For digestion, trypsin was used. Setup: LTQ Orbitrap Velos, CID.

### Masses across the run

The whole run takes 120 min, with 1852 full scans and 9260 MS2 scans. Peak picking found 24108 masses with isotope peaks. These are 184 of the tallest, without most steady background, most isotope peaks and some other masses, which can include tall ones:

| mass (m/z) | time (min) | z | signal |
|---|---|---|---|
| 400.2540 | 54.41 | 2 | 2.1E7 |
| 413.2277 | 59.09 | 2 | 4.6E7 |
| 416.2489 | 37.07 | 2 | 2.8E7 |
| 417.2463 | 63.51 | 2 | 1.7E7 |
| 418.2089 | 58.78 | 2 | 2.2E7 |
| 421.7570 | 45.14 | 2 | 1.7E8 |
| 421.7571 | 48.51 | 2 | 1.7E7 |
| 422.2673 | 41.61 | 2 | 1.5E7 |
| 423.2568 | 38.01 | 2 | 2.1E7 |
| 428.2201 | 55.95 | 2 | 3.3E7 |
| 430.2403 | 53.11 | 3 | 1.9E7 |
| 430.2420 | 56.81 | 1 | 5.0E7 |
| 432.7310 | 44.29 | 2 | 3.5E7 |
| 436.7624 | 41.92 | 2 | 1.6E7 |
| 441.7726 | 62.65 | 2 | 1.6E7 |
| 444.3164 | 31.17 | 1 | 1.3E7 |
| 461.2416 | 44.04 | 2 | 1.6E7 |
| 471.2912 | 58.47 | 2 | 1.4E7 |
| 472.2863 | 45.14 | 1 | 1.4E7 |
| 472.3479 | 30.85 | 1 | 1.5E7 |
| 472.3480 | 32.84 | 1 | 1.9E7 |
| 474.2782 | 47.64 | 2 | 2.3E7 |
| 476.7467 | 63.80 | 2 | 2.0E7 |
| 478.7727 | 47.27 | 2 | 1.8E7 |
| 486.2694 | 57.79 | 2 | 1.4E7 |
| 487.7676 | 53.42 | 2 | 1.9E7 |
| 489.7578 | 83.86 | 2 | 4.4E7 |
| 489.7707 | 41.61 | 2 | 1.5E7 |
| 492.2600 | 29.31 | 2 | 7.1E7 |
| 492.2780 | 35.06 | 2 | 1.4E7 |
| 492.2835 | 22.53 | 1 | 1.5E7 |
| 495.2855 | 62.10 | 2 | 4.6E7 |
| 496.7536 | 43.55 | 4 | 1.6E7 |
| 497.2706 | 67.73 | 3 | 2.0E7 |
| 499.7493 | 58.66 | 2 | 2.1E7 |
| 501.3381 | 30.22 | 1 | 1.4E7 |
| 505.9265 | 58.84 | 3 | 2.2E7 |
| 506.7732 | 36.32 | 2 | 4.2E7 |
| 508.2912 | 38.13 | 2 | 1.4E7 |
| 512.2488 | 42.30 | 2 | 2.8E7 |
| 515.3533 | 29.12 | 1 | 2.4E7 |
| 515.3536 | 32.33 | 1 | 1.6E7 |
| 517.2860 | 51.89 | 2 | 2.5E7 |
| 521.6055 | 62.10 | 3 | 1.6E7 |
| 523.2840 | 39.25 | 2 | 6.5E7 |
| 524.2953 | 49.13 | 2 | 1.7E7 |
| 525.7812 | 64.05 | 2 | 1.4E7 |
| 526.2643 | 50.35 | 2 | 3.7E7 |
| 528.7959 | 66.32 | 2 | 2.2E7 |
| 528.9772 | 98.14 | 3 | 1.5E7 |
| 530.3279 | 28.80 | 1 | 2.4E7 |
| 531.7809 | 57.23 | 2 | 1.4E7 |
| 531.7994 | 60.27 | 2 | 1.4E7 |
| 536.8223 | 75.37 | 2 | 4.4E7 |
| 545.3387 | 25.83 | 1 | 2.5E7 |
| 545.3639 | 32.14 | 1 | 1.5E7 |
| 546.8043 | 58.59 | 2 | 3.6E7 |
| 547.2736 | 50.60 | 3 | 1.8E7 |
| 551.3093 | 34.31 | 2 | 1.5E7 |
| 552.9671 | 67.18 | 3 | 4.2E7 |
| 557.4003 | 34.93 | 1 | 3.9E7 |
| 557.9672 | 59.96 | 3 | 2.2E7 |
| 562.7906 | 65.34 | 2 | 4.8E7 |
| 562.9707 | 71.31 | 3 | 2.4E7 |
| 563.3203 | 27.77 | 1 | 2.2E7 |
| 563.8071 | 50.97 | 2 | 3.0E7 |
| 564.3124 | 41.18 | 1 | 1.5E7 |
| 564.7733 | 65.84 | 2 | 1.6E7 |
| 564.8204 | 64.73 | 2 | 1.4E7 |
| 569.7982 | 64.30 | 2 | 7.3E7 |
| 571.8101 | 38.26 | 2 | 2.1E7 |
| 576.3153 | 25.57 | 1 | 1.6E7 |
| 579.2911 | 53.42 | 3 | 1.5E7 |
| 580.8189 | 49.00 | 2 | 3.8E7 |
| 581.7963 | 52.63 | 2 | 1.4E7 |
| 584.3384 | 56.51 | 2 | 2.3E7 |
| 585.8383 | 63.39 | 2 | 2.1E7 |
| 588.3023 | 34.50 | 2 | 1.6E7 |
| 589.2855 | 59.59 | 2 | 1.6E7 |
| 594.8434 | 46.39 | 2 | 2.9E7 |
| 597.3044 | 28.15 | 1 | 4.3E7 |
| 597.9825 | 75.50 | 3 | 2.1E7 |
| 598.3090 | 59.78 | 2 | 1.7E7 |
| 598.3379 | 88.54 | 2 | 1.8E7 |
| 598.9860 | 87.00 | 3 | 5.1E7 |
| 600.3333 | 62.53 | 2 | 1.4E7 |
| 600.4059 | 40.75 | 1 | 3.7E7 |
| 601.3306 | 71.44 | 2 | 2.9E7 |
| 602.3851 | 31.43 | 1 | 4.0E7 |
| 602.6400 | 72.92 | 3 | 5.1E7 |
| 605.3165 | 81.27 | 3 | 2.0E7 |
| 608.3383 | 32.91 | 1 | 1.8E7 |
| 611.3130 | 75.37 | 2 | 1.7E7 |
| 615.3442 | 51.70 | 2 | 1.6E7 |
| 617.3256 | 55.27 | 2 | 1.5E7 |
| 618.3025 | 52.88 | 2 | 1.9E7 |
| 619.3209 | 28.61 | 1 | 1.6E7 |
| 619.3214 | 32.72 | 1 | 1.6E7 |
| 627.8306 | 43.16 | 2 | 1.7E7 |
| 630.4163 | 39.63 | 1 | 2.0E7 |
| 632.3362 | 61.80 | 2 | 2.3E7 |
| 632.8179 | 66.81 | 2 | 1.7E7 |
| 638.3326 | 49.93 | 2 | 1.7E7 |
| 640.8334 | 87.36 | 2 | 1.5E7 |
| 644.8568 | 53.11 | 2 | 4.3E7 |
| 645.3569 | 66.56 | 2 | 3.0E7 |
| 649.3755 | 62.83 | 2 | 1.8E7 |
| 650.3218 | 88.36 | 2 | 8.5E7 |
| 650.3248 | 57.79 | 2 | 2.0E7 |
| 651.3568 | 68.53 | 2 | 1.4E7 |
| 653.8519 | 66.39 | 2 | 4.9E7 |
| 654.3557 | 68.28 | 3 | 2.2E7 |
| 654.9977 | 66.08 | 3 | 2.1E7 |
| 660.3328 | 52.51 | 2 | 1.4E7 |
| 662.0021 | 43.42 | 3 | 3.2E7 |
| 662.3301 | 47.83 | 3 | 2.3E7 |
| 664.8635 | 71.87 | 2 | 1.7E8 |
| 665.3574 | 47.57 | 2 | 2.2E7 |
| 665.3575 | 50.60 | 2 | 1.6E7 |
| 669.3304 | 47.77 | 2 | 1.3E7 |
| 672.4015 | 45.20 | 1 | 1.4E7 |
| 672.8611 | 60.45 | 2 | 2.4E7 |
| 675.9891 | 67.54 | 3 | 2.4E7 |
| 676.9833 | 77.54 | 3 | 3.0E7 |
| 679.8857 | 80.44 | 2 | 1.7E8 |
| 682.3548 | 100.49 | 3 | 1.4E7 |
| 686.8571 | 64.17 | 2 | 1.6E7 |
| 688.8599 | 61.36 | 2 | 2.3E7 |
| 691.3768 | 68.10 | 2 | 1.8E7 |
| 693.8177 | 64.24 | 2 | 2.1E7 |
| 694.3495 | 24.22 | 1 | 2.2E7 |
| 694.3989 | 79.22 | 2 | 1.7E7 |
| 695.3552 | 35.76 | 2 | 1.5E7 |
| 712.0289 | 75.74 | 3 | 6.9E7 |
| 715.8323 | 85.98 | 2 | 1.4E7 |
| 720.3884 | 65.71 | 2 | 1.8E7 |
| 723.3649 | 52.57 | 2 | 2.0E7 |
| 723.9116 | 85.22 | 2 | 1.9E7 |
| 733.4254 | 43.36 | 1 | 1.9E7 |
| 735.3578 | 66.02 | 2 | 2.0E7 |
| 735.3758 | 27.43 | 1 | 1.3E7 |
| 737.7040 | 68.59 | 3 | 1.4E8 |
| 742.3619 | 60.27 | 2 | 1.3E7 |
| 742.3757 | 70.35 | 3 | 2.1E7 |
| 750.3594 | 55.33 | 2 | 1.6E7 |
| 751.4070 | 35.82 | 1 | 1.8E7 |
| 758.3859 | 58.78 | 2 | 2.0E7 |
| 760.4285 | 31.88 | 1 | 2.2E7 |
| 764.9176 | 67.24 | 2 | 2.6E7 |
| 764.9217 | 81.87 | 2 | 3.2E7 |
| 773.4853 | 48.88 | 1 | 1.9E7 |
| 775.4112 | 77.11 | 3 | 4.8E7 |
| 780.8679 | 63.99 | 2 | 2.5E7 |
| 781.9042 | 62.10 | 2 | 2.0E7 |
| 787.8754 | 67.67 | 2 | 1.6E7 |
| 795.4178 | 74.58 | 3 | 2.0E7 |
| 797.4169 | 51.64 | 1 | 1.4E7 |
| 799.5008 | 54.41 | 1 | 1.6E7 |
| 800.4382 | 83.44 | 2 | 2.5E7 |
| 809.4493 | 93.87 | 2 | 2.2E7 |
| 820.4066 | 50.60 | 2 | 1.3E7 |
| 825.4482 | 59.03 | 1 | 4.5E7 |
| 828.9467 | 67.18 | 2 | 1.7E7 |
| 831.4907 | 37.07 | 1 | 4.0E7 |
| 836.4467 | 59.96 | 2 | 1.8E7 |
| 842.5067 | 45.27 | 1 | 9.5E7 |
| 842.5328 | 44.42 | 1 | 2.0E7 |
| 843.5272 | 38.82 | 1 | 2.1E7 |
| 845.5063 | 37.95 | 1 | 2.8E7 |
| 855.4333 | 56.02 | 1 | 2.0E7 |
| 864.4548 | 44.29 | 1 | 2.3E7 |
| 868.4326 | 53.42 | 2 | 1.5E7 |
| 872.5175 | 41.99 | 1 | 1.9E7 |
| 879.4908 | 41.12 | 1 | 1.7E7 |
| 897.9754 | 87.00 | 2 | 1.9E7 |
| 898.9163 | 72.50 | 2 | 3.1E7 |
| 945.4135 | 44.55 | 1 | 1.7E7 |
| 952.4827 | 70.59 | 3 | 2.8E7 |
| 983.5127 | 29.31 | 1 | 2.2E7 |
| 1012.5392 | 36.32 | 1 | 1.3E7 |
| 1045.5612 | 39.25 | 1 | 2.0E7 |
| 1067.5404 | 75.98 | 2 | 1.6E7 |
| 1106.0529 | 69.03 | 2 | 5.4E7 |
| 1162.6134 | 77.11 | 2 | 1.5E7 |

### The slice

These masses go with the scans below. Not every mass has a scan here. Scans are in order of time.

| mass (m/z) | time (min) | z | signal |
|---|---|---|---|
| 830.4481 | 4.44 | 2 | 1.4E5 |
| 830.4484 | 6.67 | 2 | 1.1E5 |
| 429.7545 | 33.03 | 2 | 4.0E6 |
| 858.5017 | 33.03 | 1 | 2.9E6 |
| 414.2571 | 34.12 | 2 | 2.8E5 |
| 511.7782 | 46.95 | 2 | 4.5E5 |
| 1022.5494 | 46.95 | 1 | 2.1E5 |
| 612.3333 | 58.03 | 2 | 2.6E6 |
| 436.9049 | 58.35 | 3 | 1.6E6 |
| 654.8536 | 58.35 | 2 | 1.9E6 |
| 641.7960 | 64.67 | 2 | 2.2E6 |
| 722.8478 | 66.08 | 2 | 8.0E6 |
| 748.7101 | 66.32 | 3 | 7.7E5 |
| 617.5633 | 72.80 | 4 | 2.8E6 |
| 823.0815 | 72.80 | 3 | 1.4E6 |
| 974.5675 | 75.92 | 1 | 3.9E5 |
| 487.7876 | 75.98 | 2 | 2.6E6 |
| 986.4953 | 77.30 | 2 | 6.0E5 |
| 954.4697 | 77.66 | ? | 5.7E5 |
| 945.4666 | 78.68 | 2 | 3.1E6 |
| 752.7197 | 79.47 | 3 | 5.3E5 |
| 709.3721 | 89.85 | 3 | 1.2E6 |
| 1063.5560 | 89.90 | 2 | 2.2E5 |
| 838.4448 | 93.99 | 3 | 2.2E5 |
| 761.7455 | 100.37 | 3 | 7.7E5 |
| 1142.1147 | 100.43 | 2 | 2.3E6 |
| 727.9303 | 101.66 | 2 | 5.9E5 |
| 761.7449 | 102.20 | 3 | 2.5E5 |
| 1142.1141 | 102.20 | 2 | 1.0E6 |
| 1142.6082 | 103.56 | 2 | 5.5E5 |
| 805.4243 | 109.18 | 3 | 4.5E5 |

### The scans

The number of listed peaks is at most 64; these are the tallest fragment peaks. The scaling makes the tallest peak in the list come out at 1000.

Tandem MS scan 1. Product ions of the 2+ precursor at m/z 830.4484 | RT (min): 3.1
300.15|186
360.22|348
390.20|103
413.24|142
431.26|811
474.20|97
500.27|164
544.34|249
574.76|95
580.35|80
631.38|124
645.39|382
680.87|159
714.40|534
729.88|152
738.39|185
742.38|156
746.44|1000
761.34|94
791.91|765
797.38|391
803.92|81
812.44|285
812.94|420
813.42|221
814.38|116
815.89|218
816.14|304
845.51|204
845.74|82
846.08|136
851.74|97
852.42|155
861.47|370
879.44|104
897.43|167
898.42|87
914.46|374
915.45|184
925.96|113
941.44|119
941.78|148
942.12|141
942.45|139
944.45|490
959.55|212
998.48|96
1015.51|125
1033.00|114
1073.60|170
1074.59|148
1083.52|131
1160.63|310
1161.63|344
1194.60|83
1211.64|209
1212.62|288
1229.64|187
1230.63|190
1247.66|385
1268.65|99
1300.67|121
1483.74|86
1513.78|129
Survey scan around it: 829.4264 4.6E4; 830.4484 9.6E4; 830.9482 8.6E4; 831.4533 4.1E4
Peak assignments:
ion	m/z
y4+	360.22
y5+ +A	431.26
y6+ +I	544.34
y7+ +T	645.39
y8+ +T	746.44
y9+ +V	845.51
y10+ +N	959.55
y11+ +N	1073.60
y12+ +S	1160.63
y13+ +S	1247.66
y14++ +L	680.87
y15++ +D	738.39
b3+ +AID	300.15
b4+ +L	413.24
b5+ +S	500.27
b9+	914.46
b10+ +T	1015.51
b12+ +TI	1229.64
b13+ +A	1300.67
b16+ +GGV	1513.78
y13-NH3+	1230.63
y15-NH3++	729.88
b8-H2O+	797.38
b9-NH3+	897.43
b10-NH3+	998.48
b12-H2O+	1211.64
y12+ isotope	1161.63
Candidates, best first: {"AIDLSSNNVTTIAGGVK": "99%"}

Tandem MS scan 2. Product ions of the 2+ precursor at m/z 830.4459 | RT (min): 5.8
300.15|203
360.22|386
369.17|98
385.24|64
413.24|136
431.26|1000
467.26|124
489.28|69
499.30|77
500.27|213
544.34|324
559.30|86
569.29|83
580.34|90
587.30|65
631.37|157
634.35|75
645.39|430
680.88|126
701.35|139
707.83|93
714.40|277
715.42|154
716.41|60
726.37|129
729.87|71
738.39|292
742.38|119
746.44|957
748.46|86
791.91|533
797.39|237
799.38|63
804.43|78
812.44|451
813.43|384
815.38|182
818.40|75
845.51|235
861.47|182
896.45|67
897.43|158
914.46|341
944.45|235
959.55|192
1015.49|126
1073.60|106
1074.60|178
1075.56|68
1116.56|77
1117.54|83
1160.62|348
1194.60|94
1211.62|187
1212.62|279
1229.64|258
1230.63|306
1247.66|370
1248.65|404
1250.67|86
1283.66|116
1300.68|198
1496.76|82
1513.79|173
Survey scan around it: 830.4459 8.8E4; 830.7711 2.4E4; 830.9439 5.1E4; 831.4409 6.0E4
Same precursor as scan 1, but 3 min later. The peaks in common include scan 1's y8+, y9+, y10+, y11+, y12+, y13+, y14++ and y15++.
Peak assignments:
ion	m/z
y4+	360.22
y5+ +A	431.26
y6+ +I	544.34
y7+ +T	645.39
y8+ +T	746.44
y9+ +V	845.51
y10+ +N	959.55
y11+ +N	1073.60
y12+ +S	1160.62
y13+ +S	1247.66
y14++ +L	680.88
y15++ +D	738.39
b3+ +AID	300.15
b4+ +L	413.24
b5+ +S	500.27
b6+ +S	587.30
b7+ +N	701.35
b8+ +N	815.38
b9+ +V	914.46
b10+ +T	1015.49
b11+ +T	1116.56
b12+ +I	1229.64
b13+ +A	1300.68
b16+ +GGV	1513.79
y13-NH3+	1230.63
y15-NH3++	729.87
b6-H2O+	569.29
b8-H2O+	797.39
b9-H2O+	896.45
b9-NH3+	897.43
b12-H2O+	1211.62
b12-NH3+	1212.62
b13-NH3+	1283.66
b16-NH3+	1496.76
a4+	385.24
Candidates, best first: {"AIDLSSNNVTTIAGGVK": "99%"}

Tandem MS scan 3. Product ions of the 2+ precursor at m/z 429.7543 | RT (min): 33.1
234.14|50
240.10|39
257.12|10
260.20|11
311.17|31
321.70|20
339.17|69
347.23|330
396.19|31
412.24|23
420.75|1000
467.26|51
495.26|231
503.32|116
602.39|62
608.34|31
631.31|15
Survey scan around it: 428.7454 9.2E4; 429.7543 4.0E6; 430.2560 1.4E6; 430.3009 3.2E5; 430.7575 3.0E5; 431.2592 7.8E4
Peak assignments:
ion	m/z
y2+ +SK	234.14
y3+ +I	347.23
y5+ +GV	503.32
y6+ +V	602.39
b2+ +QQ	257.12
b2-NH3+	240.10
b3-NH3+	339.17
b4-NH3+	396.19
b5-NH3+	495.26
b6-NH3+	608.34
p-H2O++	420.75
Candidates, best first: {"QQVGVISK": "99%"}

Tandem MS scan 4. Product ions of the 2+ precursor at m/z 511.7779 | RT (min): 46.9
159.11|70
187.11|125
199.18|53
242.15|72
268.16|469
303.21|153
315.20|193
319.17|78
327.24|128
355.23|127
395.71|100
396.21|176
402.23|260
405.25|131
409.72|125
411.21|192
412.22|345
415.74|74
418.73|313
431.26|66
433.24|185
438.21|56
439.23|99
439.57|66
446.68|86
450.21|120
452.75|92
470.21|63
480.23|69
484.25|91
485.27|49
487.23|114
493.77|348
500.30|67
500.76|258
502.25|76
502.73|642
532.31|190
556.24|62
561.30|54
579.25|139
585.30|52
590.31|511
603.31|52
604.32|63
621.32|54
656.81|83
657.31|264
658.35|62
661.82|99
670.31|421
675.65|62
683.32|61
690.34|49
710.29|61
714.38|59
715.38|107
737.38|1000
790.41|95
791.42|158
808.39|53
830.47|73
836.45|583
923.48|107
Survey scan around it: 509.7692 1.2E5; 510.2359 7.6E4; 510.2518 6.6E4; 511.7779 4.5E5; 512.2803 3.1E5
Peak assignments:
ion	m/z
y3+ +PAK	315.20
y4+ +S	402.23
y6+ +ST	590.31
y7+ +F	737.38
y8+ +V	836.45
y8++	418.73
y9+ +S	923.48
b2+ +VS	187.11
b4+ +VF	433.24
b6+ +ST	621.32
y5-H2O+	485.27
y8-H2O++	409.72
b3-H2O+	268.16
b6-H2O+	603.31
b7-H2O+	690.34
a2+	159.11
a4+	405.25
Candidates, best first: {"VSVFSTSPAK": "99%"}

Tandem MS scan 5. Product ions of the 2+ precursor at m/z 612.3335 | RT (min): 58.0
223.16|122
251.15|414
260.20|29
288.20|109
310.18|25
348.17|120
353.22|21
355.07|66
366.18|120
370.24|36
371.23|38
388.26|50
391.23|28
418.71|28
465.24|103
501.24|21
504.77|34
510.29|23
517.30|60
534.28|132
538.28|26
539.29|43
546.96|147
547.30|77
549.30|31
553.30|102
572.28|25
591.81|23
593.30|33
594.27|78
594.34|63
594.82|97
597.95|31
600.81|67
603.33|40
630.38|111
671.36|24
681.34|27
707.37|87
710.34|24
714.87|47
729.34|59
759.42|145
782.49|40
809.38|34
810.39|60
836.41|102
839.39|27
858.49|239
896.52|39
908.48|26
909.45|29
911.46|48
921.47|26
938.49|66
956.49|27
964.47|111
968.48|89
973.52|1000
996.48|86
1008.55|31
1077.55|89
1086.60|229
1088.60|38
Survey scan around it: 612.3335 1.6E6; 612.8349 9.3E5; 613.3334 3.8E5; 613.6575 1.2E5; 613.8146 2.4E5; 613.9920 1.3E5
Peak assignments:
ion	m/z
y2+ +LK	260.20
y3+ +Q	388.26
y4+ +E	517.30
y5+ +L	630.38
y6+ +E	759.42
y7+ +V	858.49
y8+ +D	973.52
y9+ +L	1086.60
b2+ +HL	251.15
b3+ +D	366.18
b4+ +V	465.24
b6+ +EL	707.37
b7+ +E	836.41
b7++	418.71
b8+ +Q	964.47
b9+ +L	1077.55
b9++	539.29
y3-H2O+	370.24
y3-NH3+	371.23
y8-NH3+	956.49
b3-H2O+	348.17
a2+	223.16
p-H2O++	603.33
Candidates, best first: {"HLDVELEQLK": "99%"}

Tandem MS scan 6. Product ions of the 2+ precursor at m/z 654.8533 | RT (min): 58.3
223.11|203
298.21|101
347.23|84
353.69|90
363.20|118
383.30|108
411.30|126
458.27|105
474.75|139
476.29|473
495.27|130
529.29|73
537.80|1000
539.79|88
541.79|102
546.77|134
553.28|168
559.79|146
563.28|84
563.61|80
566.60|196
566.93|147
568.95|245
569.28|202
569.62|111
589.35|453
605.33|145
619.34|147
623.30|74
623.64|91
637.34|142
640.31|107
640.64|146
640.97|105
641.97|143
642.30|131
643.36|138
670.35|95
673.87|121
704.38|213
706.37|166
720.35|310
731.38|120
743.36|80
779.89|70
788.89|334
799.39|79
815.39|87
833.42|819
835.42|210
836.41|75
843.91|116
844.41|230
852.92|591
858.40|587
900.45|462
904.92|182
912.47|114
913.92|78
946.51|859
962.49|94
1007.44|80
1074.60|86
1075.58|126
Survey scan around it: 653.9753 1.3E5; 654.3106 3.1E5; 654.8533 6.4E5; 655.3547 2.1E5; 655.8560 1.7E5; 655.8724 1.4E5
Peak assignments:
ion	m/z
y3+ +ISK	347.23
y5+ +LE	589.35
y6+ +D	704.38
y7+ +Q[+0.9840]	833.42
y8+ +I	946.51
y9+ +K	1074.60
y9++	537.80
y10++ +Y	619.34
b3+ +AYK	363.20
b4+ +I	476.29
b5+ +Q[+0.9840]	605.33
b6+ +D	720.35
b8+ +LE	962.49
b4-H2O+	458.27
Candidates, best first: {"AYKIQ[+0.9840]DLEISK": "99%"}

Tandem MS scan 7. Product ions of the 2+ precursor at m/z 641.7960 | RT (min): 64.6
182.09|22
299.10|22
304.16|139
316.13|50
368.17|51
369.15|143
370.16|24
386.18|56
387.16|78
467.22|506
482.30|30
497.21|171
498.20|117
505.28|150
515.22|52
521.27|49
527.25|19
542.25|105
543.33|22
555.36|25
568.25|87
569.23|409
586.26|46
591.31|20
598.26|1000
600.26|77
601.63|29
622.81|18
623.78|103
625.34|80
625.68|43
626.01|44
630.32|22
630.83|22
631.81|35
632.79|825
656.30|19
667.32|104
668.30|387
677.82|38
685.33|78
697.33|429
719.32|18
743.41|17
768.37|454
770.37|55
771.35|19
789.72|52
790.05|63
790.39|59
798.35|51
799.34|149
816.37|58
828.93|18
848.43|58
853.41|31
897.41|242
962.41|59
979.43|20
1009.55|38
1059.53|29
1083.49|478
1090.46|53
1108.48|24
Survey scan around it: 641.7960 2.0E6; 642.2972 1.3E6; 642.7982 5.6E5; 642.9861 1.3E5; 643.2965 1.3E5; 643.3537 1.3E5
Peak assignments:
ion	m/z
y2+ +ER	304.16
y3+ +Y	467.22
y4+ +M	598.26
y5+ +V	697.33
y6+ +A	768.37
y7+ +E	897.41
y8+ +W	1083.49
y8++	542.25
b3+ +QAW	386.18
b4+ +E	515.22
b5+ +A	586.26
b6+ +V	685.33
b7+ +M	816.37
b8+ +Y	979.43
b9+ +E	1108.48
b2-H2O+	182.09
b3-H2O+	368.17
b3-NH3+	369.15
b4-H2O+	497.21
b4-NH3+	498.20
b5-H2O+	568.25
b5-NH3+	569.23
b6-H2O+	667.32
b6-NH3+	668.30
b7-H2O+	798.35
b7-NH3+	799.34
b8-NH3+	962.41
b9-H2O+	1090.46
p-H2O++	632.79
internal-WE	316.13
internal-AWE	387.16
Candidates, best first: {"QAWEAVMYER": "99%"}

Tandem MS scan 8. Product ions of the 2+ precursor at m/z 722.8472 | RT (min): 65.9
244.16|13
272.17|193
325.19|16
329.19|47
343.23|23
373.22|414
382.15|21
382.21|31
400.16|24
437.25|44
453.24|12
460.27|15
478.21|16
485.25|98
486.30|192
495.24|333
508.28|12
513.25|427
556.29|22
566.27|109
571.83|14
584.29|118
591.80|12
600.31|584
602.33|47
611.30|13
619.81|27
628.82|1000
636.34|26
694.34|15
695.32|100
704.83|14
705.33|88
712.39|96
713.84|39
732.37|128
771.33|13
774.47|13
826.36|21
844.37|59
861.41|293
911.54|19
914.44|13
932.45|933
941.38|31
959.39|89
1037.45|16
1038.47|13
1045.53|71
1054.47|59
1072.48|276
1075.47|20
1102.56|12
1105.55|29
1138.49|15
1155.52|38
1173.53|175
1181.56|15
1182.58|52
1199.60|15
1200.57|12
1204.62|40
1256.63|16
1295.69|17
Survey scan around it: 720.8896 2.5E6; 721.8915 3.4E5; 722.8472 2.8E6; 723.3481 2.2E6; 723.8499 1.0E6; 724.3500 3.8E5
Peak assignments:
ion	m/z
y2+ +PR	272.17
y3+ +T	373.22
y4+ +I	486.30
y6+ +MD	732.37
y7+ +E	861.41
y8+ +A	932.45
y9+ +I	1045.53
y10+ +G	1102.56
y11+ +P	1199.60
y11++	600.31
y12+ +G	1256.63
y12++	628.82
y13++ +M	694.34
b5+	400.16
b6+ +I	513.25
b7+ +A	584.29
b9+ +EM	844.37
b10+ +D	959.39
b11+ +I	1072.48
b12+ +T	1173.53
y8-H2O+	914.44
y11-NH3+	1182.58
y11-NH3++	591.80
y12-H2O++	619.81
b5-H2O+	382.15
b6-H2O+	495.24
b7-H2O+	566.27
b8-H2O+	695.32
b9-H2O+	826.36
b10-H2O+	941.38
b11-H2O+	1054.47
b12-H2O+	1155.52
a6+	485.25
a7+	556.29
p-H2O++	713.84
internal-GPGI	325.19
Candidates, best first: {"GMGPGIAEMDITPR": "99%"}

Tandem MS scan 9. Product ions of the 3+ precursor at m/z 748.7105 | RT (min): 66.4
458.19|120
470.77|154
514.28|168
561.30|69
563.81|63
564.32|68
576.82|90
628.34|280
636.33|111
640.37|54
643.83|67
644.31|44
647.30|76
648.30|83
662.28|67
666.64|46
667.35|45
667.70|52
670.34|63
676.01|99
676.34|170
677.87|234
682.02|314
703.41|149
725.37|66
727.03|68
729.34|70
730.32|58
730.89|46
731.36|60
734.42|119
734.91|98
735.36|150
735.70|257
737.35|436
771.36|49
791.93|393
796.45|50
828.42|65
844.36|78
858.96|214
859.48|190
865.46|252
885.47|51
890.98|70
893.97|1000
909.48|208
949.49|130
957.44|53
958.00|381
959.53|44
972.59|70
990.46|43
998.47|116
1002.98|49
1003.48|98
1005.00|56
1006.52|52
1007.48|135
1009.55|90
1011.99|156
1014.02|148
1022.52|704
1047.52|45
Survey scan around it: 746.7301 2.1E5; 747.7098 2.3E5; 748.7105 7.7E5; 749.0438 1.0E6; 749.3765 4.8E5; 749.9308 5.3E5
Peak assignments:
ion	m/z
y9++	470.77
y10++ +S	514.28
y11++ +V	563.81
y12++ +E	628.34
y13++ +V	677.87
y14++ +L	734.42
y15++ +D	791.93
y16++ +F	865.46
y17++ +G	893.97
y18++ +Q	958.00
y19++ +E	1022.52
y19+++	682.02
b4+	458.19
b6+ +GF	662.28
y10-H2O+	1009.55
y18-NH3++	949.49
y11++ isotope	564.32
Candidates, best first: {"AEEQGFDLVEVSPTAKPPVCK": "99%"}

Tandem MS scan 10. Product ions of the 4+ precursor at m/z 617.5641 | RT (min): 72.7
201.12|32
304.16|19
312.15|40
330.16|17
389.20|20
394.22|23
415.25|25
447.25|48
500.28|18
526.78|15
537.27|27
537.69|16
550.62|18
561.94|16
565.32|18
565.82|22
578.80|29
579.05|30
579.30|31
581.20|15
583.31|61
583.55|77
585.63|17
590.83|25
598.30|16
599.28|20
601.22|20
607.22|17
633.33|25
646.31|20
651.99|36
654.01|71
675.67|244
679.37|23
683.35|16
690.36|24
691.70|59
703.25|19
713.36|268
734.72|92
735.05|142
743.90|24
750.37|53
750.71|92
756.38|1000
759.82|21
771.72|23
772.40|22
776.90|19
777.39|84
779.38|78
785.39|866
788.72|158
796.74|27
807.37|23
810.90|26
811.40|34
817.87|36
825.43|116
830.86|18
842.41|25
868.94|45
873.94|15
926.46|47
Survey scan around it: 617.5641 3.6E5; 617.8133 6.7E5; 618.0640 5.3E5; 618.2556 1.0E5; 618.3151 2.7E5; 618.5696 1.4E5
Peak assignments:
ion	m/z
y9++	526.78
y10++ +K	590.83
y10+++	394.22
y13++ +EQD	776.90
y14++ +M	842.41
y14+++	561.94
y15+++ +A	585.63
y17+++ +QA	651.99
y18+++ +A	675.67
y19+++ +I	713.36
y20+++ +E	756.38
y21+++ +S	785.39
b2+ +IS	201.12
b3+ +E	330.16
b3-H2O+	312.15
Candidates, best first: {"ISEIAQAAMEQDKSVKDFISEK": "90%"}

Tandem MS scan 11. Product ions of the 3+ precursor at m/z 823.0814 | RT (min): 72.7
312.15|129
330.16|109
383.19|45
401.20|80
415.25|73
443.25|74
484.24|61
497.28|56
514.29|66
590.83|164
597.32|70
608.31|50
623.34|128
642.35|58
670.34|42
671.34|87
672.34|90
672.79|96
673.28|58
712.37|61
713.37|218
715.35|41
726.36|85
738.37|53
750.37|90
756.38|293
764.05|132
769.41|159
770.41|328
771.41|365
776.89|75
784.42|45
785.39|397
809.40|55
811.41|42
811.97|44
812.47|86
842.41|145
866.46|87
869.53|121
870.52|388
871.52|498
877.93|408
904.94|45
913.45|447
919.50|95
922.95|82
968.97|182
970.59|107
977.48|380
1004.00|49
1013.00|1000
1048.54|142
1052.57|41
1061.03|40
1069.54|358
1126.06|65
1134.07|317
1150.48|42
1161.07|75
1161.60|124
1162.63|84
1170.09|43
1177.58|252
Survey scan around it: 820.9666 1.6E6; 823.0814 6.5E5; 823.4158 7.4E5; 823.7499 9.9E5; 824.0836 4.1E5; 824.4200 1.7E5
Same neutral mass as scan 10, at another charge and at about the same time. The peaks in common include scan 10's b3+, y10++, y13++, y14++, y20+++ and y21+++.
Peak assignments:
ion	m/z
y5+	623.34
y6+ +D	738.37
y7+ +K	866.46
y9+ +SV	1052.57
y10++ +K	590.83
y12++ +QD	712.37
y13++ +E	776.89
y14++ +M	842.41
y15++ +A	877.93
y16++ +A	913.45
y17++ +Q	977.48
y18++ +A	1013.00
y19++ +I	1069.54
y20++ +E	1134.07
y20+++	756.38
y21++ +S	1177.58
y21+++	785.39
b3+ +ISE	330.16
b4+ +I	443.25
b5+ +A	514.29
b6+ +Q	642.35
b8+ +AA	784.42
b17++	922.95
b21++	1161.07
y16-NH3++	904.94
y17-NH3++	968.97
y18-H2O++	1004.00
y19-NH3++	1061.03
b3-H2O+	312.15
a4+	415.25
internal-SEIA	401.20
Candidates, best first: {"ISEIAQAAMEQDKSVKDFISEK": "99%"}

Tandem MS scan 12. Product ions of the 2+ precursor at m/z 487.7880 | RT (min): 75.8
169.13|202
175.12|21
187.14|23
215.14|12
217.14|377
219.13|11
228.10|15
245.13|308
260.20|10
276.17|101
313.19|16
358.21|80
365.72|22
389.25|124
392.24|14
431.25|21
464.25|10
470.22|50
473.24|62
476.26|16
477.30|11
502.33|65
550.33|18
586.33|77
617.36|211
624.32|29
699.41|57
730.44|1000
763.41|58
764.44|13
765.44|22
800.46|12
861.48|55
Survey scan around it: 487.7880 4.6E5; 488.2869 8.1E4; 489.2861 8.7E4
Peak assignments:
ion	m/z
y1+ +R	175.12
y2+ +T	276.17
y3+ +L	389.25
y4+ +I	502.33
y5+ +D	617.36
y6+ +L	730.44
y6++	365.72
y7+ +M	861.48
y7++	431.25
b2+ +IM	245.13
b3+ +L	358.21
b4+ +D	473.24
b5+ +I	586.33
b6+ +L	699.41
b7+ +T	800.46
a2+	217.14
internal-LT-CO	187.14
internal-LT	215.14
Candidates, best first: {"IMLDILTR": "99%"}

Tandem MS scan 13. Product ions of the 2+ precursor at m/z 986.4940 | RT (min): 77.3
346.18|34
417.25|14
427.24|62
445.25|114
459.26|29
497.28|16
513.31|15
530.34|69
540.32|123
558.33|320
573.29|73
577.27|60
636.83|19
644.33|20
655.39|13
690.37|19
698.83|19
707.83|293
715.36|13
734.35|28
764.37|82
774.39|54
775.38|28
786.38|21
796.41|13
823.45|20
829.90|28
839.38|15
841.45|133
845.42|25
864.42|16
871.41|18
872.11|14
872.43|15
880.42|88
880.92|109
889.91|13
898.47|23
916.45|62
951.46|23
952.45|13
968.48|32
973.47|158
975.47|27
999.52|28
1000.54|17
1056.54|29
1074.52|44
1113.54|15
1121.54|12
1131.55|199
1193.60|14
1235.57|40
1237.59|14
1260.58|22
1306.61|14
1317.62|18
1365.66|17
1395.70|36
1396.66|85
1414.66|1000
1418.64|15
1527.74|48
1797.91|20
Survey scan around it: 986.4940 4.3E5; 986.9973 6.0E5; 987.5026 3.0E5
Peak assignments:
ion	m/z
y5+	577.27
y8+ +PEI	916.45
y9+ +G	973.47
y10+ +T	1074.52
y11+ +G	1131.55
y12+ +E	1260.58
y14+ +PG	1414.66
y14++	707.83
y15+ +L	1527.74
y15++	764.37
y16++ +M	829.90
y17++ +T	880.42
b4+	445.25
b5+ +L	558.33
b6+ +P	655.39
b8+ +GE	841.45
b9+ +G	898.47
b10+ +T	999.52
b11+ +G	1056.54
b14+ +PEI	1395.70
y11-H2O+	1113.54
y14-H2O+	1396.66
y14-H2O++	698.83
y17-H2O++	871.41
b4-H2O+	427.24
b5-H2O+	540.32
a4+	417.25
a5+	530.34
internal-ITM	346.18
internal-ITML	459.26
y17++ isotope	880.92
Candidates, best first: {"VITMLPGEGTGPEICEAVR": "99%"}

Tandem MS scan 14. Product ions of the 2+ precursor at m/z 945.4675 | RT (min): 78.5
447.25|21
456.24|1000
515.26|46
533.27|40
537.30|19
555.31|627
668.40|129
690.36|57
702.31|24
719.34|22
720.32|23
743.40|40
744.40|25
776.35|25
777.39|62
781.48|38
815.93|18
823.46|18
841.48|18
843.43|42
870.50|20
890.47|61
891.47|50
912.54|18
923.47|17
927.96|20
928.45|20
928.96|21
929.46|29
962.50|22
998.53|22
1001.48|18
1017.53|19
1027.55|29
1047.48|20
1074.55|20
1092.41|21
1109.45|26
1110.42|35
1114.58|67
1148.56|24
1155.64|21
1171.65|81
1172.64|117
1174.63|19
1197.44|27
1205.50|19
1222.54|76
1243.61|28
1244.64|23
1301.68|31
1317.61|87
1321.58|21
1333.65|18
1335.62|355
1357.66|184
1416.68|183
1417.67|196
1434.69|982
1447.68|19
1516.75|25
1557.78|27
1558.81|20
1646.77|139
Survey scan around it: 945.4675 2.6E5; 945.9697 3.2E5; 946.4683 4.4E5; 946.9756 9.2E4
Peak assignments:
ion	m/z
y4+	456.24
y5+ +V	555.31
y6+ +L	668.40
y7+ +L	781.48
y9+ +DM	1027.55
y10+ +S	1114.58
y12+ +NE	1357.66
y14+ +SI	1557.78
y15++ +Q	843.43
b5+	533.27
b7+ +NE	776.35
b10+ +SDM	1109.45
b11+ +L	1222.54
b12+ +L	1335.62
b13+ +V	1434.69
b15+ +PD	1646.77
y5-H2O+	537.30
b5-H2O+	515.26
b12-H2O+	1317.61
b13-H2O+	1416.68
b13-NH3+	1417.67
Candidates, best first: {"GFQSINESDMLLVPDPK": "99%"}

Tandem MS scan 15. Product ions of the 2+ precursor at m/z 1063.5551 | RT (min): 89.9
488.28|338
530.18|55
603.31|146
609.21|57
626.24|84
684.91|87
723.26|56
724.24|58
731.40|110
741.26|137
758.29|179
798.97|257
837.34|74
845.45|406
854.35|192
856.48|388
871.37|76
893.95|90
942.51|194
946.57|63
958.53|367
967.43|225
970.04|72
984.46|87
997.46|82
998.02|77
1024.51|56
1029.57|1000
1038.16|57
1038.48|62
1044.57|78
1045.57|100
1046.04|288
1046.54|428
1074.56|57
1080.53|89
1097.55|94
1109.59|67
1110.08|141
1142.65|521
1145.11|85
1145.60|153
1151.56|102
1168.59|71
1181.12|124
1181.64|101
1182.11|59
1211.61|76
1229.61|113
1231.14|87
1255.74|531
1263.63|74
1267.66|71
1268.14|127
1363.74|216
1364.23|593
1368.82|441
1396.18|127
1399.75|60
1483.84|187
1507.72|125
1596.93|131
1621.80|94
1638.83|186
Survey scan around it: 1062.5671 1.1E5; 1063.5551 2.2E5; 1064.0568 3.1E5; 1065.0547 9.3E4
Peak assignments:
ion	m/z
y4+	488.28
y5+ +D	603.31
y6+ +K	731.40
y7+ +N	845.45
y8+ +L	958.53
y9+ +A	1029.57
y10+ +I	1142.65
y11+ +L	1255.74
y12+ +I	1368.82
y12++	684.91
y13+ +D	1483.84
y14+ +L	1596.93
y14++	798.97
y15++ +D	856.48
y17++ +GD	942.51
b5+	530.18
b7+ +LD	758.29
b8+ +I	871.37
b9+ +L	984.46
b10+ +I	1097.55
b11+ +A	1168.59
b15+	1638.83
y18-NH3++	998.02
b6-NH3+	626.24
b7-NH3+	741.26
b8-NH3+	854.35
b9-NH3+	967.43
b10-NH3+	1080.53
b11-NH3+	1151.56
b15-NH3+	1621.80
Candidates, best first: {"NQGDDLDILIALNKDALER": "99%"}

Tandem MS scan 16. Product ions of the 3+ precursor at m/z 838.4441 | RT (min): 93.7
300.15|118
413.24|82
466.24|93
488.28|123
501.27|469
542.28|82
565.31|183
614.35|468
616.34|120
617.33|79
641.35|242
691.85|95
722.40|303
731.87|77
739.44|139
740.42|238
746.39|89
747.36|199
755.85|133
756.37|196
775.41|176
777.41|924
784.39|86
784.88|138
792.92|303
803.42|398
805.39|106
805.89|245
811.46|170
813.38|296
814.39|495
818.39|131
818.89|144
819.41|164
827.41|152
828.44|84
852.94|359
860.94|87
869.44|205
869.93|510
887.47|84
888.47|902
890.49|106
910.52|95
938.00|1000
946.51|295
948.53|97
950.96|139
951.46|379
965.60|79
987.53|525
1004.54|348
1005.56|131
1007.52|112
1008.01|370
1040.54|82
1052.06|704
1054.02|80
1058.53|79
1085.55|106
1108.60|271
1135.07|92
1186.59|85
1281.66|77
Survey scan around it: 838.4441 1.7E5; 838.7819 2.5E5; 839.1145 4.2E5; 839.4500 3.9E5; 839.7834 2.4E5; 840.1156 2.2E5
Peak assignments:
ion	m/z
y4+	466.24
y5+ +V	565.31
y9+	946.51
b8+	739.44
b10+ +IL	965.60
Candidates, best first: {"IVAADAVVILDDDASVNPAVVYGAR": "60%"}

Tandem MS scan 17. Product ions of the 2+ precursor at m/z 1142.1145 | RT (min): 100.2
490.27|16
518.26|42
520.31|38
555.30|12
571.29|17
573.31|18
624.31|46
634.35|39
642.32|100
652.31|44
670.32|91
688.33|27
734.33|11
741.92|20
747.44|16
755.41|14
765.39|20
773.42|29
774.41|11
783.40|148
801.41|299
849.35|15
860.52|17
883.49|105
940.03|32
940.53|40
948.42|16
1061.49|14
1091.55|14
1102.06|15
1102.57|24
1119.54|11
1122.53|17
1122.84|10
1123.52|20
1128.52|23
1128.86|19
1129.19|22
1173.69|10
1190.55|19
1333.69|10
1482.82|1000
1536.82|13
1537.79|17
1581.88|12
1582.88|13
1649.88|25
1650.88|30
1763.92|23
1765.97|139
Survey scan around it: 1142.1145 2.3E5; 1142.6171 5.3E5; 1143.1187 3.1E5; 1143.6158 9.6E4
Peak assignments:
ion	m/z
y4+	520.31
y5+ +N	634.35
y6+ +L	747.44
y7+ +L	860.52
y10+ +ELA	1173.69
y13+ +PPD	1482.82
y13++	741.92
y14+ +V	1581.88
y16+ +PS	1765.97
y16++	883.49
y17++ +L	940.03
b5+	518.26
b8+ +PSV	801.41
b16+	1649.88
b17+ +N	1763.92
b8-H2O+	783.40
a5+	490.27
a8+	773.42
y17++ isotope	940.53
y14+ isotope	1582.88
b16+ isotope	1650.88
Candidates, best first: {"FAAN[+0.9840]LPSVPPDELALLNPYLK": "85%"}

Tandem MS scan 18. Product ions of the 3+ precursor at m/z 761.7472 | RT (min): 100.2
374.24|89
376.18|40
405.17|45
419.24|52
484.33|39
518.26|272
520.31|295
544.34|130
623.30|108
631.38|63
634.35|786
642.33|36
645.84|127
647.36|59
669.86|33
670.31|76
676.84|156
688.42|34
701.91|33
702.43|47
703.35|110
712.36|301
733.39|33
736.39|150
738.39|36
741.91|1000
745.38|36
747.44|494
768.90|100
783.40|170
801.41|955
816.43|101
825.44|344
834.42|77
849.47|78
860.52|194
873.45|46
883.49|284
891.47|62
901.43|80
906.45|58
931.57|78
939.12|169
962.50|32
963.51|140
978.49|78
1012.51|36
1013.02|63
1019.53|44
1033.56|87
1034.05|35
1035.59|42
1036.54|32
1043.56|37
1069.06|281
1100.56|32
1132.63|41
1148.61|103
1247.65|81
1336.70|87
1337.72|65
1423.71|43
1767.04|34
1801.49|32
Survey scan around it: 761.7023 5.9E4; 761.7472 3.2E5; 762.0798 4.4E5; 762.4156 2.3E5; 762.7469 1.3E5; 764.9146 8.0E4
The same neutral mass as scan 17, in a different charge state and at about the same time. Shared peaks include scan 17's b5+, b8+, y4+, y5+, y6+, y7+, y13++ and y16++.
Peak assignments:
ion	m/z
y4+	520.31
y5+ +N	634.35
y6+ +L	747.44
y7+ +L	860.52
y8+ +A	931.57
y13++	741.91
y16++ +PSV	883.49
b4+	405.17
b5+ +L	518.26
b8+ +PSV	801.41
b14+	1423.71
y13-NH3++	733.39
b8-H2O+	783.40
b10-NH3+	978.49
internal-PPDELA	623.30
Candidates, best first: {"FAAN[+0.9840]LPSVPPDELALLNPYLK": "85%"}

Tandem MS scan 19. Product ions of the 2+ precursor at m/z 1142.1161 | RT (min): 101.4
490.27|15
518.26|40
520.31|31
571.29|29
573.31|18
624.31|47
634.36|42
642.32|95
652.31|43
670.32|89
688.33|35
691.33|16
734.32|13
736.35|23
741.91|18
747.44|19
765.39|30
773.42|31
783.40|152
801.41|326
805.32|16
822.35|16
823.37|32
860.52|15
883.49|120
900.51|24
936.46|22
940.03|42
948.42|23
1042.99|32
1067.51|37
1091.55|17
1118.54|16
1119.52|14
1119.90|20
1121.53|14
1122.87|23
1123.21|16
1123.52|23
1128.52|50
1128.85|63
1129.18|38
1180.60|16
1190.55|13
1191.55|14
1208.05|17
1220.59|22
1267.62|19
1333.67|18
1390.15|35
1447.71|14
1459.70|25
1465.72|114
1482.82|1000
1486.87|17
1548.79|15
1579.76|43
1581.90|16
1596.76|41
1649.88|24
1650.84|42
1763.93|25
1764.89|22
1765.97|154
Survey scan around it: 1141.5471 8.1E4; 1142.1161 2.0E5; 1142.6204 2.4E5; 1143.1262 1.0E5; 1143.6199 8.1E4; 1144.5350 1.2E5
The same neutral mass as scan 18, in a different charge state. The peaks in common include that scan's b5+, b8+, y4+, y5+, y6+, y7+, y13++ and y16++.
Peak assignments:
ion	m/z
y4+	520.31
y5+ +N	634.36
y6+ +L	747.44
y7+ +L	860.52
y13+	1482.82
y13++	741.91
y14+ +V	1581.90
y16+ +PS	1765.97
y16++	883.49
y17++ +L	940.03
b5+	518.26
b8+ +PSV	801.41
b16+	1649.88
b17+ +N	1763.93
b8-H2O+	783.40
a5+	490.27
a8+	773.42
Candidates, best first: {"FAAN[+0.9840]LPSVPPDELALLNPYLK": "85%"}

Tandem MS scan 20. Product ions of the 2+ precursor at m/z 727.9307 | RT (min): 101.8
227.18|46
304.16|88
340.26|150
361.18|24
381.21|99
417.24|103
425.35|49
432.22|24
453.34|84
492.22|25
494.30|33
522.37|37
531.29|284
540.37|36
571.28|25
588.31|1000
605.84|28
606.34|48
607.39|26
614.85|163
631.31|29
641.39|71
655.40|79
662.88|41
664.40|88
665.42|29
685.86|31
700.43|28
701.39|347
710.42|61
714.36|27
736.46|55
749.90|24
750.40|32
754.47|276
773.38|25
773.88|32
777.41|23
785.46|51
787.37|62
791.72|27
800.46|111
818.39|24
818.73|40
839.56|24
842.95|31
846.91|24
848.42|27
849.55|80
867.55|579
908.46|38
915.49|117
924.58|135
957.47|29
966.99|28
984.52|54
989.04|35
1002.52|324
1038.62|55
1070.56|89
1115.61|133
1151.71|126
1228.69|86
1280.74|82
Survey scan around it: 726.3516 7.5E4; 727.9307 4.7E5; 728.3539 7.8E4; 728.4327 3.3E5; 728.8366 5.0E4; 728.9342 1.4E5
Peak assignments:
ion	m/z
y2+ +ER	304.16
y3+ +I	417.24
y4+ +N	531.29
y5+ +G	588.31
y6+ +L	701.39
y7+ +V	800.46
y8+ +D	915.49
y9+ +S	1002.52
y10+ +L	1115.61
y11+ +L	1228.69
y11++	614.85
b2+ +IL	227.18
b3+ +L	340.26
b4+ +L	453.34
b5+ +S	540.37
b6+ +D	655.40
b7+ +V	754.47
b8+ +L	867.55
b9+ +G	924.58
b10+ +N	1038.62
b11+ +I	1151.71
b12+ +E	1280.74
y5-NH3+	571.28
y11-H2O++	605.84
y12-NH3++	662.88
b5-H2O+	522.37
b7-H2O+	736.46
b8-H2O+	849.55
a4+	425.35
a8+	839.56
Candidates, best first: {"ILLLSDVLGNIER": "99%"}

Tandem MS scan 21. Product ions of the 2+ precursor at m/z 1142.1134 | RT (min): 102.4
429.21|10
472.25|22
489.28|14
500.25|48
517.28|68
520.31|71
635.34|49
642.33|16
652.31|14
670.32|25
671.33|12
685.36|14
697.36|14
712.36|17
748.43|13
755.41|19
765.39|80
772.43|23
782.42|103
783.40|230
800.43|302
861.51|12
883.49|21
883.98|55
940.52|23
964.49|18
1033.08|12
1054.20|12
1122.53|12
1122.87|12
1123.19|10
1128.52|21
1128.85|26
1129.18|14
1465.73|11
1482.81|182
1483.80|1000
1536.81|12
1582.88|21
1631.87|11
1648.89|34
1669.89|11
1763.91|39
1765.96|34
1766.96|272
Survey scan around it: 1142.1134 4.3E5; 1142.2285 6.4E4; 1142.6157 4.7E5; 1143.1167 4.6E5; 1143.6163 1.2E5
Peak assignments:
ion	m/z
y4+	520.31
y5+ +N[+0.9840]	635.34
y6+ +L	748.43
y7+ +L	861.51
y13+	1483.80
y14+ +V	1582.88
y15+ +S	1669.89
y16+ +P	1766.96
y16++	883.98
y17++ +L	940.52
b5+	517.28
b8+ +PSV	800.43
b16+	1648.89
b17+ +N[+0.9840]	1763.91
y12-NH3++	685.36
b5-NH3+	500.25
b8-H2O+	782.42
b8-NH3+	783.40
b16-NH3+	1631.87
a8+	772.43
Candidates, best first: {"FAANLPSVPPDELALLN[+0.9840]PYLK": "99%"}

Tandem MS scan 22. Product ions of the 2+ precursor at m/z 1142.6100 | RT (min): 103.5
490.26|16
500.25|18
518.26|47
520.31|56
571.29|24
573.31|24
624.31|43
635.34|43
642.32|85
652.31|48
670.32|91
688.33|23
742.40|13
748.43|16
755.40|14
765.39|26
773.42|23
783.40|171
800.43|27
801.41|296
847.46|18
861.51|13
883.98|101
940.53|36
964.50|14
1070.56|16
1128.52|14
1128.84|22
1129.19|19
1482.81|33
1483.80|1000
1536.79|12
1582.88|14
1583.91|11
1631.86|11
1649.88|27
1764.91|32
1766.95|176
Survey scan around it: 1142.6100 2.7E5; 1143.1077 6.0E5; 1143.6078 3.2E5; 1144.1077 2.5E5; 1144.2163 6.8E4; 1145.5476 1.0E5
Relative to scan 18, this peptide measures about 0.99 Da heavier. Recurring here: that scan's b5+, b8+ and y4+. Shifted by that mass, divided by the ion's charge: scan 18's y5+ to 635.34, y6+ to 748.43, y7+ to 861.51, y13++ to 742.40, y16++ to 883.98.
Peak assignments:
ion	m/z
y4+	520.31
y5+ +N[+0.9840]	635.34
y6+ +L	748.43
y7+ +L	861.51
y13+	1483.80
y13++	742.40
y14+ +V	1582.88
y16+ +PS	1766.95
y16++	883.98
y17++ +L	940.53
b5+	518.26
b8+ +PSV	801.41
b15+	1536.79
b16+ +L	1649.88
b17+ +N[+0.9840]	1764.91
b5-H2O+	500.25
b8-H2O+	783.40
b16-H2O+	1631.86
a5+	490.26
a8+	773.42
Candidates, best first: {"FAAN[+0.9840]LPSVPPDELALLN[+0.9840]PYLK": "85%"}

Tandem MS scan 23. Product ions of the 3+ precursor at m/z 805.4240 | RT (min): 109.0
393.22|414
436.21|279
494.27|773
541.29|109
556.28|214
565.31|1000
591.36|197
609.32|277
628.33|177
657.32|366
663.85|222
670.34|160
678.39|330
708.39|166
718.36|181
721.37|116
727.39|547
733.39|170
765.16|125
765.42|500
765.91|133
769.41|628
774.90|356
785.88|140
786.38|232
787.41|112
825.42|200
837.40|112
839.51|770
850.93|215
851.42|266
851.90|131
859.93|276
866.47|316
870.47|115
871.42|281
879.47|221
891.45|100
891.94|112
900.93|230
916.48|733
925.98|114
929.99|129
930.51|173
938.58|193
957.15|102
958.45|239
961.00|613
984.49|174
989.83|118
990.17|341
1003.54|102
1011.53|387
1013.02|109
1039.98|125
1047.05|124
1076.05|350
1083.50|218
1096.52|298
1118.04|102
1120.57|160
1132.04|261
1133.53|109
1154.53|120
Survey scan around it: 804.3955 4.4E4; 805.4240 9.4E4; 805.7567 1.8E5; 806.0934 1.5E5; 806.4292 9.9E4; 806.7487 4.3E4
Peak assignments:
ion	m/z
y3+ +FAR	393.22
y4+ +T	494.27
y5+ +A	565.31
y6+ +L	678.39
y7+ +S	765.42
y8+ +T	866.47
y17++	879.47
y18++ +T	929.99
y21+++ +PIE	733.39
b5+	556.28
b6+ +T	657.32
y17-H2O++	870.47
Candidates, best first: {"ICPIETPEGPN[+0.9840]IGLITSLATFAR": "75%"}

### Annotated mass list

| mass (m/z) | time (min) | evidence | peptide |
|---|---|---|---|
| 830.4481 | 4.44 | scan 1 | AIDLSSNNVTTIAGGVK |
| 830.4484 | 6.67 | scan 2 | AIDLSSNNVTTIAGGVK |
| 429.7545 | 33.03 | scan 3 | QQVGVISK |
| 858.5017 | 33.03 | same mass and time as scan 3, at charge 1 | QQVGVISK |
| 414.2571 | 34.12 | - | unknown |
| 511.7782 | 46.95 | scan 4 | VSVFSTSPAK |
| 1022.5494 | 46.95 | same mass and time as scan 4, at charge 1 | VSVFSTSPAK |
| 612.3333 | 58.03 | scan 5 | HLDVELEQLK |
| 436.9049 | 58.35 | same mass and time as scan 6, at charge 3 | AYKIQ[+0.9840]DLEISK |
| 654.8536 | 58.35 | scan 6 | AYKIQ[+0.9840]DLEISK |
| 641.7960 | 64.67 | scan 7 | QAWEAVMYER |
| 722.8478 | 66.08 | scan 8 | GMGPGIAEMDITPR |
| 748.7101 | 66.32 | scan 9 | AEEQGFDLVEVSPTAKPPVCK |
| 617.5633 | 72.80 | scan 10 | ISEIAQAAMEQDKSVKDFISEK |
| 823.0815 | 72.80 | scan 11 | ISEIAQAAMEQDKSVKDFISEK |
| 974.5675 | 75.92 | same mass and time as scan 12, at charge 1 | IMLDILTR |
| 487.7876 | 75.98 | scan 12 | IMLDILTR |
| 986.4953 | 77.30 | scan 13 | VITMLPGEGTGPEICEAVR |
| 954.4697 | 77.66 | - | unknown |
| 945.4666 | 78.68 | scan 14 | GFQSINESDMLLVPDPK |
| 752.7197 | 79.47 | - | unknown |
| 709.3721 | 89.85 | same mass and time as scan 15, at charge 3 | NQGDDLDILIALNKDALER |
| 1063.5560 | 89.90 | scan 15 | NQGDDLDILIALNKDALER |
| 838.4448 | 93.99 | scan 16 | IVAADAVVILDDDASVNPAVVYGAR (uncertain) |
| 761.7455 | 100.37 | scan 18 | FAAN[+0.9840]LPSVPPDELALLNPYLK |
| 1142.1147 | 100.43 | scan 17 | FAAN[+0.9840]LPSVPPDELALLNPYLK |
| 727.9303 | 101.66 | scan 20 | ILLLSDVLGNIER |
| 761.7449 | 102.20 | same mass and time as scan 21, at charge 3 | FAANLPSVPPDELALLN[+0.9840]PYLK |
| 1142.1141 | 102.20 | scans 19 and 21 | FAANLPSVPPDELALLN[+0.9840]PYLK |
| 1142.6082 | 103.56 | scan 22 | FAAN[+0.9840]LPSVPPDELALLN[+0.9840]PYLK |
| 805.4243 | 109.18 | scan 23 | ICPIETPEGPN[+0.9840]IGLITSLATFAR (uncertain) |